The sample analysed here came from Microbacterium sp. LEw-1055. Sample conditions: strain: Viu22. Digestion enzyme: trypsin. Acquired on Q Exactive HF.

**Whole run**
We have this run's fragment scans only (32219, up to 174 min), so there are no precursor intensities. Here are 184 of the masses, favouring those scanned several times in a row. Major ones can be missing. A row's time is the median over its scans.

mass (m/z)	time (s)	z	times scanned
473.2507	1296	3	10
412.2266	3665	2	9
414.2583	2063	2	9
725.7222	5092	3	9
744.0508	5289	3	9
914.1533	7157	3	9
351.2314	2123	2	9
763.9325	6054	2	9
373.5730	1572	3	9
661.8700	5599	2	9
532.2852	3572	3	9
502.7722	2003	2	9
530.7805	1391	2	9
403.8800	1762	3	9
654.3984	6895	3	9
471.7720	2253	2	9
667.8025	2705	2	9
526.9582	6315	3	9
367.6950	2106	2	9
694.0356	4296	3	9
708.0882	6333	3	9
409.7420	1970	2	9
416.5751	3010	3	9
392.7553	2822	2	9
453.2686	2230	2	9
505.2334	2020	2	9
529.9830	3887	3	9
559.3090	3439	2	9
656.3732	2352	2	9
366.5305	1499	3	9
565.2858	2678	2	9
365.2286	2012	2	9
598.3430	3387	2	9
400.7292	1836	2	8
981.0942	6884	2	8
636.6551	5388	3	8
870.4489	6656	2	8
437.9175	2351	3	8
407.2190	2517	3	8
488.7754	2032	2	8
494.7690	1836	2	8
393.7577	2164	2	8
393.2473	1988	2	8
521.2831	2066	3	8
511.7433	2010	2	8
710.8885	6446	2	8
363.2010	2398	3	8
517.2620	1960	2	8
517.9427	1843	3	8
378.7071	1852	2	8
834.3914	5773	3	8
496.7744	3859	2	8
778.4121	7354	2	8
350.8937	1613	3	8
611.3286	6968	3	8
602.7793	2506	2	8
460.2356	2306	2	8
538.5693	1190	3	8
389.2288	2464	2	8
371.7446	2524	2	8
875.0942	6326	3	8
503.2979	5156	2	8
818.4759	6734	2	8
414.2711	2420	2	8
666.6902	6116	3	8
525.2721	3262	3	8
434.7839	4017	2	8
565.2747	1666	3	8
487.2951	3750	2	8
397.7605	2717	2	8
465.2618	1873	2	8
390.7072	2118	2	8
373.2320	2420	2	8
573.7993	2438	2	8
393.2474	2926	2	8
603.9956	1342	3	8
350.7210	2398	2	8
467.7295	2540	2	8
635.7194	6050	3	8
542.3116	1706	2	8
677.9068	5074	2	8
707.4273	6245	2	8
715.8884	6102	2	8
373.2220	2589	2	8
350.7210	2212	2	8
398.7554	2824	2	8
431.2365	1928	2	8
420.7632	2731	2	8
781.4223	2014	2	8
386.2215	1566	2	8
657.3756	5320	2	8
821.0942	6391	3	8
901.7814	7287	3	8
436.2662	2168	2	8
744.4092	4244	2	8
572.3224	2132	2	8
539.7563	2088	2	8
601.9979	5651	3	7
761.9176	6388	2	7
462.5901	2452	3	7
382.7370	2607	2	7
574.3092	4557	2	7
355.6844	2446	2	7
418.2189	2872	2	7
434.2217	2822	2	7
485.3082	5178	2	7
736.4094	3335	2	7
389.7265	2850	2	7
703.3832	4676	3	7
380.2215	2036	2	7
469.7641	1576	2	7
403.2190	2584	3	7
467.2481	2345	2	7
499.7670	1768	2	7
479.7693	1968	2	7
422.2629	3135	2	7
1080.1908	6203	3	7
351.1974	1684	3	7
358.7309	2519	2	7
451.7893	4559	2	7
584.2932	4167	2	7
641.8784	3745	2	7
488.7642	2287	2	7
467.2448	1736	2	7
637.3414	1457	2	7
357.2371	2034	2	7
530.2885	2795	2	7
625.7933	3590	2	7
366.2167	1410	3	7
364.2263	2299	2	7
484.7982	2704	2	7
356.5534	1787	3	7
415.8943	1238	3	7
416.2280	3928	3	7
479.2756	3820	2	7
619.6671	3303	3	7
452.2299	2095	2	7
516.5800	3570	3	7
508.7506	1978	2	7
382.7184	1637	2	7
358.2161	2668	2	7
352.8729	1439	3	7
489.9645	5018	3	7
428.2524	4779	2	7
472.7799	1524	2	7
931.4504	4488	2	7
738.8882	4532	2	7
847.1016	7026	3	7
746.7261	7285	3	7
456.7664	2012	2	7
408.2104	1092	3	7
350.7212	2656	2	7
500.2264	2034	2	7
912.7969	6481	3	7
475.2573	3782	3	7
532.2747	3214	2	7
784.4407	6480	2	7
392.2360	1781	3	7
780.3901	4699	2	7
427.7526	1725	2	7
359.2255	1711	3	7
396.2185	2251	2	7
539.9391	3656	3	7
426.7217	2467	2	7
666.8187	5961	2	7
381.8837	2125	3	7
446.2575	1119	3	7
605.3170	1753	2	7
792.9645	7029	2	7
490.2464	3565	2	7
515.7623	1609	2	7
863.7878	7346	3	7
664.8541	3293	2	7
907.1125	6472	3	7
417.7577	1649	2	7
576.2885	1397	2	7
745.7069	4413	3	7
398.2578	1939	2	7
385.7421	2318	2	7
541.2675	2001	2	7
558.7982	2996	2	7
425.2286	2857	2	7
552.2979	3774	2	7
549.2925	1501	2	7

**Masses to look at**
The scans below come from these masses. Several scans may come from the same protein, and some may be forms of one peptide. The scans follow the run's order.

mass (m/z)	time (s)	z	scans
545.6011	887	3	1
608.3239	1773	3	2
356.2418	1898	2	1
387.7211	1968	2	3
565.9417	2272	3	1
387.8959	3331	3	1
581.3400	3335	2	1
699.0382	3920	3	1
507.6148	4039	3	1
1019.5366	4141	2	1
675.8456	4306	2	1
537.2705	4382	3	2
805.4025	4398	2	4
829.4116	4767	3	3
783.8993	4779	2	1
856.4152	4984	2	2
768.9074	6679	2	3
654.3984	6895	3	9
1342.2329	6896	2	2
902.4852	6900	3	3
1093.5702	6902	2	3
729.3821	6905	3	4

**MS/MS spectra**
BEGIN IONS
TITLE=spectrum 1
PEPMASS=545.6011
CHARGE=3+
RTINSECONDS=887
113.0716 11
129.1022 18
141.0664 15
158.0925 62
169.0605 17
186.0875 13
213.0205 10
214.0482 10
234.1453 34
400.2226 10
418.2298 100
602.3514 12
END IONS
Peak annotations: y2 +SK at 234.1453; y4 +PS at 418.2298; y6 +AL at 602.3514; b2 +NA at 186.0875; y1-H2O at 129.1022; y4-H2O at 400.2226; b2-NH3 at 169.0605; a2 at 158.0925
Putative IDs:
1) NANSAHHDSVALPSSK (90%)

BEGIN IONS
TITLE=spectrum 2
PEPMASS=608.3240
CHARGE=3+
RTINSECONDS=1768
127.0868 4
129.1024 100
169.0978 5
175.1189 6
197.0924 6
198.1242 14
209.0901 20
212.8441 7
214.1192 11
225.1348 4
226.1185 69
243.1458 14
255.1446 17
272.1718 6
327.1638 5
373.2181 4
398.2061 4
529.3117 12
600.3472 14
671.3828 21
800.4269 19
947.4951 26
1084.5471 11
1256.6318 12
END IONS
Peak annotations: y1 +R at 175.1189; y2 +P at 272.1718; y3 +T at 373.2181; y5 +GV at 529.3117; y6 +A at 600.3472; y7 +A at 671.3828; y8 +E at 800.4269; y9 +F at 947.4951; y10 +H at 1084.5471; y12 +TA at 1256.6318; b2 +VN at 214.1192; y2-NH3 at 255.1446; b2-NH3 at 197.0924; int PQ-CO at 198.1242; int PQ at 226.1185; int NK at 243.1458; int PQT at 327.1638; int PQTA at 398.2061
Putative IDs:
1) VNKPQTAHFEAAGVTPR (99%)

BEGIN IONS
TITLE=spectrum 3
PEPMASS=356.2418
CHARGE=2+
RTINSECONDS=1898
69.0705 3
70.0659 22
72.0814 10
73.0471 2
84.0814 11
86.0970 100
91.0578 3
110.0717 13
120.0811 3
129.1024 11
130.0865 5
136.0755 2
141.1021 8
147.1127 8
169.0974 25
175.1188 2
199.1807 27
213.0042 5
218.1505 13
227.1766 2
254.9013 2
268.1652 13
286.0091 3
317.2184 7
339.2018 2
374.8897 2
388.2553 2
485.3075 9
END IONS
Peak annotations: y1 +K at 147.1127; y2 +A at 218.1505; y3 +V at 317.2184; y4 +A at 388.2553; y5 +P at 485.3075; b2 +IL at 227.1766; y1-H2O at 129.1024; y1-NH3 at 130.0865; a2 at 199.1807; int PA-CO at 141.1021; int PA at 169.0974; int PAV at 268.1652; int PAVA at 339.2018; immonium P at 70.0659; immonium V at 72.0814; immonium K-NH3 at 84.0814; immonium L/I at 86.0970
Putative IDs:
1) ILPAVAK (98%)

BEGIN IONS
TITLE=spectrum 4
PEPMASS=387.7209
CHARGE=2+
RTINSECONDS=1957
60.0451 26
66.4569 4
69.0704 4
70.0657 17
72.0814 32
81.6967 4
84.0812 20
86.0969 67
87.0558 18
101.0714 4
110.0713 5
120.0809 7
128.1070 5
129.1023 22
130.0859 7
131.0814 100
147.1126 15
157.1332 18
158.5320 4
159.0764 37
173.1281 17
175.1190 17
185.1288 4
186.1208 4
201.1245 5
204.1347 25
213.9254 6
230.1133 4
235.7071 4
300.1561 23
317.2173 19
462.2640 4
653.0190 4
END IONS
Peak annotations: y1 +K at 147.1126; y2 +G at 204.1347; y3 +L at 317.2173; b2 +SA at 159.0764; b3 +A at 230.1133; y1-H2O at 129.1023; y1-NH3 at 130.0859; a1 at 60.0451; a2 at 131.0814; int AL-CO at 157.1332; int AL at 185.1288; int ALD at 300.1561; immonium K-NH3 at 84.0812; immonium L/I at 86.0969
Putative IDs:
1) SAALDLGK (99%)

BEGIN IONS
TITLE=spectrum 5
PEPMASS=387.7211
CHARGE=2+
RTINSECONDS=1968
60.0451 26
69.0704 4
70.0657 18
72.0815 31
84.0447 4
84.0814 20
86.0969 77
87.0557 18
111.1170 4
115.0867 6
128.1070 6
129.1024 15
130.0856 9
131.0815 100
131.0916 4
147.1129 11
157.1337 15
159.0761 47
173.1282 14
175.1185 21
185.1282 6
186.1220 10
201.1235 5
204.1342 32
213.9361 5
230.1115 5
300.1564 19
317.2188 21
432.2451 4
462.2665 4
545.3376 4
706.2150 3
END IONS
The same precursor as scan 4 and at about the same time. The peaks in common include scan 4's b2, b3, y1, y2 and y3.
Peak annotations: y1 +K at 147.1129; y2 +G at 204.1342; y3 +L at 317.2188; y4 +D at 432.2451; b2 +SA at 159.0761; b3 +A at 230.1115; y1-H2O at 129.1024; y1-NH3 at 130.0856; y2-H2O at 186.1220; a1 at 60.0451; a2 at 131.0815; int AL-CO at 157.1337; int AL at 185.1282; int ALD at 300.1564; immonium K-NH3 at 84.0814; immonium L/I at 86.0969
Putative IDs:
1) SAALDLGK (99%)

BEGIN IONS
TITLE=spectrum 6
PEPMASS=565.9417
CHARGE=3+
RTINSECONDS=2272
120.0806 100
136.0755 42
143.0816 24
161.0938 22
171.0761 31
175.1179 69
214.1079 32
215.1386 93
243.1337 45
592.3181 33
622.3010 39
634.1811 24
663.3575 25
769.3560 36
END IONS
Peak annotations: y1 +R at 175.1179; y5 at 592.3181; y6 +A at 663.3575; b2 +LE at 243.1337; a2 at 215.1386; immonium F at 120.0806
Putative IDs:
1) LEENTGGAGGFATGMKR (90%)

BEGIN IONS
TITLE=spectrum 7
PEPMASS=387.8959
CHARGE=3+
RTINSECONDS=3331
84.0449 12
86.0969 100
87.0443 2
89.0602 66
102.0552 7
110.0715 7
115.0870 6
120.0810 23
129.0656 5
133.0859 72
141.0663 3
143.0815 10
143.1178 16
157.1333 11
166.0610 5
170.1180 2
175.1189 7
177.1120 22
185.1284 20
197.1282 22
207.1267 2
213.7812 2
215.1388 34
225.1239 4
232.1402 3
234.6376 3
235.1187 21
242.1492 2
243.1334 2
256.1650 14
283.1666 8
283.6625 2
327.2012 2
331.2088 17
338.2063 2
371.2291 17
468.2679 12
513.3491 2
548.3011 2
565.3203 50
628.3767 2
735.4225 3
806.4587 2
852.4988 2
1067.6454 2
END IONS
Peak annotations: y1 +R at 175.1189; y2 +G at 232.1402; y3 +V at 331.2088; y4 +H at 468.2679; y4++ at 234.6376; y5 +P at 565.3203; y5++ at 283.1666; y7 +AV at 735.4225; y8 +A at 806.4587; b2 +EL at 243.1334; b2-H2O at 225.1239; b3-H2O at 338.2063; a1 at 102.0552; a2 at 215.1388; int AA-CO at 115.0870; int AA at 143.0815; int LA-CO at 157.1333; int LA at 185.1284; int VP at 197.1282; int PH at 235.1187; int AAV at 242.1492; int LAA at 256.1650; immonium E-H2O at 84.0449; immonium L/I at 86.0969; immonium H at 110.0715
Putative IDs:
1) ELLAAVPHVGR (99%)
Source protein: ABC transporter ATP-binding protein (MTE01_19290, A0A4Y3QL68, Microbacterium testaceum)

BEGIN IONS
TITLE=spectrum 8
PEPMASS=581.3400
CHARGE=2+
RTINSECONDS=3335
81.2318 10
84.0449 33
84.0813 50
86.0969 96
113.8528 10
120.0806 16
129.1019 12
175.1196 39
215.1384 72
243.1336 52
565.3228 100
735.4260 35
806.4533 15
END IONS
Same neutral mass as scan 7, in a different charge state and at about the same time. The peaks in common include scan 7's b2, y1, y5, y7 and y8.
Peak annotations: y1 +R at 175.1196; y5 at 565.3228; y7 +AV at 735.4260; y8 +A at 806.4533; b2 +EL at 243.1336; a2 at 215.1384; immonium E-H2O at 84.0449; immonium L/I at 86.0969
Putative IDs:
1) ELLAAVPHVGR (99%)
Source protein: ABC transporter ATP-binding protein (MTE01_19290, A0A4Y3QL68, Microbacterium testaceum)

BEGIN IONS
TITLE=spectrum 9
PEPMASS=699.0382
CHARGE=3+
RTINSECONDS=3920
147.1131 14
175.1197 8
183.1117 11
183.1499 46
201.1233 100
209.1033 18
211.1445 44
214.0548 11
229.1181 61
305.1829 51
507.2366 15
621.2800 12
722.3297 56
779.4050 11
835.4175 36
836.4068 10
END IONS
Peak annotations: y1 +K at 147.1131; y3 +GT at 305.1829; y5 +SD at 507.2366; y6 +N at 621.2800; y7 +T at 722.3297; y8 +I at 835.4175; b2 +VE at 229.1181; b8 at 779.4050; a2 at 201.1233; int PL-CO at 183.1499; int HA at 209.1033; int PL at 211.1445
Putative IDs:
1) VEGVSVHAIGTPLITNSDGTK (90%)
Source protein: Tyrosine--tRNA ligase (tyrS, A0A2T7WWG8, Microbacterium testaceum)

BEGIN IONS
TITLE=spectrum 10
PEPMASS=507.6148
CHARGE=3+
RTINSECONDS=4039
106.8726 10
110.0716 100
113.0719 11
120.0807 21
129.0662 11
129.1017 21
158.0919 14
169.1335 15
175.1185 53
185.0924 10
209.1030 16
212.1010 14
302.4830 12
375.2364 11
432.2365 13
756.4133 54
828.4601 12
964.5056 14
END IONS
Peak annotations: y1 +R at 175.1185; y3 +AW at 432.2365; y6 +PNI at 756.4133; y8 +HA at 964.5056; b2 +AG at 129.0662; y1-NH3 at 158.0919; b3-H2O at 212.1010; int HA at 209.1030; immonium H at 110.0716
Putative IDs:
1) AGTTIIHAPNIAWR (90%)

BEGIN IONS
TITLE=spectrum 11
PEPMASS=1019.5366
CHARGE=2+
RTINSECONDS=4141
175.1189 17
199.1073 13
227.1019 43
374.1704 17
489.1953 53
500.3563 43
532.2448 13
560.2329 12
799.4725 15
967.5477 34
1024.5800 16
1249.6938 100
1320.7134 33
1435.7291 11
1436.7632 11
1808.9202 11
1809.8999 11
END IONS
Peak annotations: y1 +R at 175.1189; y4 +LVI at 500.3563; y7 +PSD at 799.4725; y9 +PA at 967.5477; y10 +G at 1024.5800; y12 +PQ at 1249.6938; y13 +A at 1320.7134; y17 at 1808.9202; int PE-CO at 199.1073; int PE at 227.1019; int PEF at 374.1704; int PEFD at 489.1953; int PEFDA at 560.2329
Putative IDs:
1) TKPEFDAPQGPAPSDLVIR (99%)

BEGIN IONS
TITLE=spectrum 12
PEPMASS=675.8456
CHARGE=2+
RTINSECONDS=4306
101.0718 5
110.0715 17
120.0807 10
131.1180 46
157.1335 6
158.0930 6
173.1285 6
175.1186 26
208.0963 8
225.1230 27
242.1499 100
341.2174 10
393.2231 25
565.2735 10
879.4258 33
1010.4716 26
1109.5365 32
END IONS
Peak annotations: y1 +R at 175.1186; y3 +FA at 393.2231; y5 +GD at 565.2735; y8 +SQV at 879.4258; y9 +M at 1010.4716; y10 +V at 1109.5365; b2 +LQ at 242.1499; b3 +V at 341.2174; y1-NH3 at 158.0930; b2-NH3 at 225.1230; immonium Q at 101.0718; immonium F at 120.0807
Putative IDs:
1) LQVMSQVGDFAR (99%)

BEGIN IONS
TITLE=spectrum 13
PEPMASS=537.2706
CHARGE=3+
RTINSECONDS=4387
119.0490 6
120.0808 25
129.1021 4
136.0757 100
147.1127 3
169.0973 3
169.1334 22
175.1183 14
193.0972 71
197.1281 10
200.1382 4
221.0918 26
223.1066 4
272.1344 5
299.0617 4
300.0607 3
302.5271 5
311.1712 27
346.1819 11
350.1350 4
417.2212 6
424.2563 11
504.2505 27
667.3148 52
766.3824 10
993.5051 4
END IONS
Peak annotations: y1 +R at 175.1183; y3 +GN at 346.1819; y4 +A at 417.2212; y5 +S at 504.2505; y6 +Y at 667.3148; y7 +V at 766.3824; y9 +NL at 993.5051; b2 +GY at 221.0918; b3 +E at 350.1350; y2-NH3 at 272.1344; a2 at 193.0972; int AP at 169.0973; int PV-CO at 169.1334; int PV at 197.1281; int PVN at 311.1712; int PVNL at 424.2563; immonium Y at 136.0757
Putative IDs:
1) GYEAPVNLVYSAGNR (99%)

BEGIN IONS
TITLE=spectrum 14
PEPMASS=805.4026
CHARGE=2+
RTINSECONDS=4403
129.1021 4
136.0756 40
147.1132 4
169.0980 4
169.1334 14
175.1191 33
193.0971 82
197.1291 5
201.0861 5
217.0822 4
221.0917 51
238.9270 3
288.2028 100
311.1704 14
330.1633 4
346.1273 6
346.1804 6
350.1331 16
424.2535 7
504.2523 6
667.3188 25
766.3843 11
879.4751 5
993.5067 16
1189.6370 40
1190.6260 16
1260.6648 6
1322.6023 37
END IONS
The same neutral mass as scan 13, in a different charge state and at about the same time. The peaks in common include that scan's b2, b3, y1, y3, y5, y6, y7 and y9.
Peak annotations: y1 +R at 175.1191; y3 +GN at 346.1804; y5 +SA at 504.2523; y6 +Y at 667.3188; y7 +V at 766.3843; y8 +L at 879.4751; y9 +N at 993.5067; y11 +PV at 1189.6370; y12 +A at 1260.6648; b2 +GY at 221.0917; b3 +E at 350.1331; a2 at 193.0971; int AP at 169.0980; int PV-CO at 169.1334; int PV at 197.1291; int EA at 201.0861; int PVN at 311.1704; int PVNL at 424.2535; immonium Y at 136.0756
Putative IDs:
1) GYEAPVNLVYSAGNR (99%)

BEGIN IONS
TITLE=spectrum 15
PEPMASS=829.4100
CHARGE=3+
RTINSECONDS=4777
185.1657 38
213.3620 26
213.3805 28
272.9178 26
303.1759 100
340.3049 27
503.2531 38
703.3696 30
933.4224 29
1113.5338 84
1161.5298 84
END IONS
Peak annotations: y3 +GAR at 303.1759; y5 +AE at 503.2531; y7 +TV at 703.3696; y9 +DD at 933.4224; y11 +LD at 1161.5298; b12 at 1113.5338
Putative IDs:
1) YLGGHSDVVGGALVLDDDTVAEGAR (90%)

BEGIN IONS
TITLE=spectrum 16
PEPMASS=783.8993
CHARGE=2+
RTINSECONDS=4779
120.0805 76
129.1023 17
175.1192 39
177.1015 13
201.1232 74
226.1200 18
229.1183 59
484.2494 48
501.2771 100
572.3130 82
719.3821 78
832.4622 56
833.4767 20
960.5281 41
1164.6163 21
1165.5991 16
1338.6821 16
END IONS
Peak annotations: y1 +R at 175.1192; y4 +PQT at 501.2771; y5 +A at 572.3130; y6 +F at 719.3821; y7 +L at 832.4622; y8 +Q at 960.5281; y10 +GF at 1164.6163; y12 +SS at 1338.6821; b2 +VE at 229.1183; y4-NH3 at 484.2494; a2 at 201.1232; int PQ at 226.1200; immonium F at 120.0805
Putative IDs:
1) VESSGFQLFAPQTR (99%)

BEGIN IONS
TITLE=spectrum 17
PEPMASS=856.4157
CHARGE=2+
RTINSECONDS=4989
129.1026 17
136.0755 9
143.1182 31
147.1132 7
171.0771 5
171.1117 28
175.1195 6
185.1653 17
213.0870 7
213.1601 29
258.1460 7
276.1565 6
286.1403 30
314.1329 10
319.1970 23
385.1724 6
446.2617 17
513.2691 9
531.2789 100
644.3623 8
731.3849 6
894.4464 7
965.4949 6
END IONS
Peak annotations: y1 +K at 147.1132; y2 +E at 276.1565; y4 +GL at 446.2617; y7 +GLD at 731.3849; y9 +AY at 965.4949; b2 +GI at 171.1117; b3 +D at 286.1403; y1-H2O at 129.1026; a2 at 143.1182; a3 at 258.1460; immonium Y at 136.0755
Putative IDs:
1) GIDMTQTAYGLDGLEK (99%)

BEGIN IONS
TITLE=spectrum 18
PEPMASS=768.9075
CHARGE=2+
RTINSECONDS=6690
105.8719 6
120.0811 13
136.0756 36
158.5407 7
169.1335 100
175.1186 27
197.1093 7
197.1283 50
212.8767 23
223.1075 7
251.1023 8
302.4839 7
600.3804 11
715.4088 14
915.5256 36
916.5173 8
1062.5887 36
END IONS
Peak annotations: y1 +R at 175.1186; y6 at 600.3804; y7 +D at 715.4088; y9 +SL at 915.5256; y10 +F at 1062.5887; a2 at 251.1023; int PV-CO at 169.1335; int PV at 197.1283; immonium F at 120.0811; immonium Y at 136.0756
Putative IDs:
1) YDPVFSLDIAAIGR (90%)

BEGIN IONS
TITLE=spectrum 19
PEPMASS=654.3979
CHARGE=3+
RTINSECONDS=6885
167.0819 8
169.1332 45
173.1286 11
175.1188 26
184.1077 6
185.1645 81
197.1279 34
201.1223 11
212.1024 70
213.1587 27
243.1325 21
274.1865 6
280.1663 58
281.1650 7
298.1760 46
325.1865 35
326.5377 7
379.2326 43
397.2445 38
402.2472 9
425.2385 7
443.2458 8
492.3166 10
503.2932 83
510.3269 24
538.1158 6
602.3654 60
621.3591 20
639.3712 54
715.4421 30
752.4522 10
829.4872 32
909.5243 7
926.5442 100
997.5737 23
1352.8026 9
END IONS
Peak annotations: y1 +R at 175.1188; y2 +V at 274.1865; y3 +Q at 402.2472; y4 +T at 503.2932; y5 +V at 602.3654; y6 +L at 715.4421; y7 +N at 829.4872; y8 +P at 926.5442; y9 +A at 997.5737; y12 +IEI at 1352.8026; b2 +LV at 213.1587; b5 +PVT at 510.3269; y8-NH3 at 909.5243; b5-H2O at 492.3166; a2 at 185.1645; int VP-CO at 169.1332; int VT-CO at 173.1286; int PN-CO at 184.1077; int VP at 197.1279; int VT at 201.1223; int PN at 212.1024; int IE at 243.1325; int PVT-H2O at 280.1663; int PVT at 298.1760; int PNL at 325.1865; int VPVT at 397.2445; int TVIE at 443.2458; int PVTVIE at 639.3712
Putative IDs:
1) LVPVTVIEIAPNLVTQVR (99%)

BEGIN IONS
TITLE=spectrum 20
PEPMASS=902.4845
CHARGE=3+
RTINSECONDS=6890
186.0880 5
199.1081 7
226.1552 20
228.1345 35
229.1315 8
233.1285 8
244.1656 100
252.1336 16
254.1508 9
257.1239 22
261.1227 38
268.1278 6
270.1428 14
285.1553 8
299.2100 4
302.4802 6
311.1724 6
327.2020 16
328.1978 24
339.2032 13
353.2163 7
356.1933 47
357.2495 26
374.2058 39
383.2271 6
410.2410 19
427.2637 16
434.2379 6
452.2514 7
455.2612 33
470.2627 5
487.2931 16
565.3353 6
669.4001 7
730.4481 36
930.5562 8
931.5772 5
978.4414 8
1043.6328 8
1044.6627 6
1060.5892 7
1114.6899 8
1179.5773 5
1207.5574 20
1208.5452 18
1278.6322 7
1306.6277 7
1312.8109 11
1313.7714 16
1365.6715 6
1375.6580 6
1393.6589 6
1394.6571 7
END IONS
Peak annotations: y2 +PK at 244.1656; y3 +L at 357.2495; y6 +PYI at 730.4481; y8 +SL at 930.5562; y10 +AL at 1114.6899; b3 +GAV at 228.1345; b4 +G at 285.1553; b5 +A at 356.1933; b6 +V at 455.2612; b11 at 978.4414; b14 +ASA at 1207.5574; b15 +V at 1306.6277; b16 +S at 1393.6589; y2-H2O at 226.1552; b16-H2O at 1375.6580; a5 at 328.1978; a6 at 427.2637; a15 at 1278.6322; int PT at 199.1081; int PY-CO at 233.1285; int PTA-H2O at 252.1336; int PY at 261.1227; int PTA at 270.1428; int VGAV at 327.2020; int LPY at 374.2058; int PTAL at 383.2271; int PTALS at 470.2627; int LPYI at 487.2931; b16 13C at 1394.6571
Putative IDs:
1) GAVGAVVGTEDASAVSPTALSLPYILPK plus a sodium ion in place of a proton (+21.982 Da), site not determined (90%)

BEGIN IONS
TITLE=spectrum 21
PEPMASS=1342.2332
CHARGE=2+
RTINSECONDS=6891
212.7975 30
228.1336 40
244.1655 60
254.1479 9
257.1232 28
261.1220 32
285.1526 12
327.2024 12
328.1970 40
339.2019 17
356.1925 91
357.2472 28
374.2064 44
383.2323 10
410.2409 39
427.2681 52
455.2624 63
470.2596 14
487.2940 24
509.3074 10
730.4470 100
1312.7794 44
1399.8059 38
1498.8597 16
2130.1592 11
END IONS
Against scan 20, the neutral mass is about 21.98 Da lighter. Shared peaks include scan 20's b3, b4, b5, b6, y2, y3 and y6.
Peak annotations: y2 +PK at 244.1655; y3 +L at 357.2472; y6 +PYI at 730.4470; y12 at 1312.7794; y13 +S at 1399.8059; y14 +V at 1498.8597; y21 at 2130.1592; b3 +GAV at 228.1336; b4 +G at 285.1526; b5 +A at 356.1925; b6 +V at 455.2624; a5 at 328.1970; a6 at 427.2681; int PY at 261.1220; int VGAV at 327.2024; int LPY at 374.2064; int PTALS at 470.2596
Putative IDs:
1) GAVGAVVGTEDASAVSPTALSLPYILPK (90%)

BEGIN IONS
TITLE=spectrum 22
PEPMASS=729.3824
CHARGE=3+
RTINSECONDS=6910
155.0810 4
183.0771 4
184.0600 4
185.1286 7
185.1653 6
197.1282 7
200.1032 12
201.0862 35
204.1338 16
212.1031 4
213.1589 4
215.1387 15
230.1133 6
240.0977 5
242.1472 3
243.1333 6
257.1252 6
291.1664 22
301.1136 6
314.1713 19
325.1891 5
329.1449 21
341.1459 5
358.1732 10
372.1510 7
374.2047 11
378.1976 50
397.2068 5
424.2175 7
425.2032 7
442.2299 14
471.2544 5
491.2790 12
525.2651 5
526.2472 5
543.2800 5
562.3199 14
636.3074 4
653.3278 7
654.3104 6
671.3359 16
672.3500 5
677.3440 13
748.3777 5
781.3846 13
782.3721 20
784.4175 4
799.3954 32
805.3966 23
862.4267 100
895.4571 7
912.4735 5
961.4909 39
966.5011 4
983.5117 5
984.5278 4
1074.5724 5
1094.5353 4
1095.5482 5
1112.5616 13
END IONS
Peak annotations: y2 +GK at 204.1338; y3 +S at 291.1664; y4 +S at 378.1976; y5 +L at 491.2790; y6 +A at 562.3199; y7 +D at 677.3440; y8 +A at 748.3777; y9 +G at 805.3966; y10 +G at 862.4267; y11 +V at 961.4909; y12 +I at 1074.5724; b2 +QA at 200.1032; b3 +E at 329.1449; b4 +I at 442.2299; b5 +T at 543.2800; b6 +Q at 671.3359; b7 +Q at 799.3954; b8 +I at 912.4735; b9 +A at 983.5117; b10 +E at 1112.5616; b2-NH3 at 183.0771; b4-H2O at 424.2175; b4-NH3 at 425.2032; b5-H2O at 525.2651; b5-NH3 at 526.2472; b6-H2O at 653.3278; b6-NH3 at 654.3104; b7-H2O at 781.3846; b7-NH3 at 782.3721; b8-NH3 at 895.4571; b9-NH3 at 966.5011; b10-H2O at 1094.5353; b10-NH3 at 1095.5482; int IA at 185.1286; int IV-CO at 185.1653; int IT-H2O at 197.1282; int AE at 201.0862; int TQ-H2O at 212.1031; int IV at 213.1589; int IT at 215.1387; int TQ at 230.1133; int QI at 242.1472; int EI at 243.1333; int QQ at 257.1252; int GGAD at 301.1136; int AEI at 314.1713; int TQQ at 358.1732; int ITQQ at 471.2544
Putative IDs:
1) QAEITQQIAEIVGGADALSSGK (99%)
Source protein: ATP synthase gamma chain (atpG, A0A2T7WWV3, Microbacterium testaceum)

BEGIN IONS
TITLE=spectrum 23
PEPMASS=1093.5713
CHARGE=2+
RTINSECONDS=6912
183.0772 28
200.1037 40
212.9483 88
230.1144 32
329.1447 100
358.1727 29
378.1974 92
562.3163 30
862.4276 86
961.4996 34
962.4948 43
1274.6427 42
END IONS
Same neutral mass as scan 22, in a different charge state and at about the same time. Recurring here: that scan's b2, b3, y4, y6, y10 and y11.
Peak annotations: y4 at 378.1974; y6 +AL at 562.3163; y10 at 862.4276; y11 +V at 961.4996; y14 +AEI at 1274.6427; b2 +QA at 200.1037; b3 +E at 329.1447; b2-NH3 at 183.0772; int TQ at 230.1144; int TQQ at 358.1727
Putative IDs:
1) QAEITQQIAEIVGGADALSSGK (90%)
Source protein: ATP synthase gamma chain (atpG, A0A2T7WWV3, Microbacterium testaceum)

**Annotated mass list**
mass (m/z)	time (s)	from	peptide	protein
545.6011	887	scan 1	NANSAHHDSVALPSSK	-
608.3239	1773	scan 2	VNKPQTAHFEAAGVTPR	-
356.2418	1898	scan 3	ILPAVAK	-
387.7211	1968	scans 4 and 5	SAALDLGK	-
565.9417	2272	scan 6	LEENTGGAGGFATGMKR	-
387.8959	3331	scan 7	ELLAAVPHVGR	ABC transporter ATP-binding protein (A0A4Y3QL68)
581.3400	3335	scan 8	ELLAAVPHVGR	ABC transporter ATP-binding protein (A0A4Y3QL68)
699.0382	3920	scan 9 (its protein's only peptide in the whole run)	VEGVSVHAIGTPLITNSDGTK	tyrS (rests on one peptide)
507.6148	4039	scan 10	AGTTIIHAPNIAWR	-
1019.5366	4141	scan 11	TKPEFDAPQGPAPSDLVIR	-
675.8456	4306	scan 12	LQVMSQVGDFAR	-
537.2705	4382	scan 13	GYEAPVNLVYSAGNR	-
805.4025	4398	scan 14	GYEAPVNLVYSAGNR	-
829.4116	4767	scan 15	YLGGHSDVVGGALVLDDDTVAEGAR	-
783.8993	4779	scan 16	VESSGFQLFAPQTR	-
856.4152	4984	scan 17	GIDMTQTAYGLDGLEK	-
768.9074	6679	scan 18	YDPVFSLDIAAIGR	-
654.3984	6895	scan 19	LVPVTVIEIAPNLVTQVR	-
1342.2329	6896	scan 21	GAVGAVVGTEDASAVSPTALSLPYILPK	-
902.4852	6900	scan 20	GAVGAVVGTEDASAVSPTALSLPYILPK, carrying a sodium ion in place of a proton (+21.982 Da) at an undetermined site	-
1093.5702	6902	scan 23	QAEITQQIAEIVGGADALSSGK	atpG
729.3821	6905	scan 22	QAEITQQIAEIVGGADALSSGK	atpG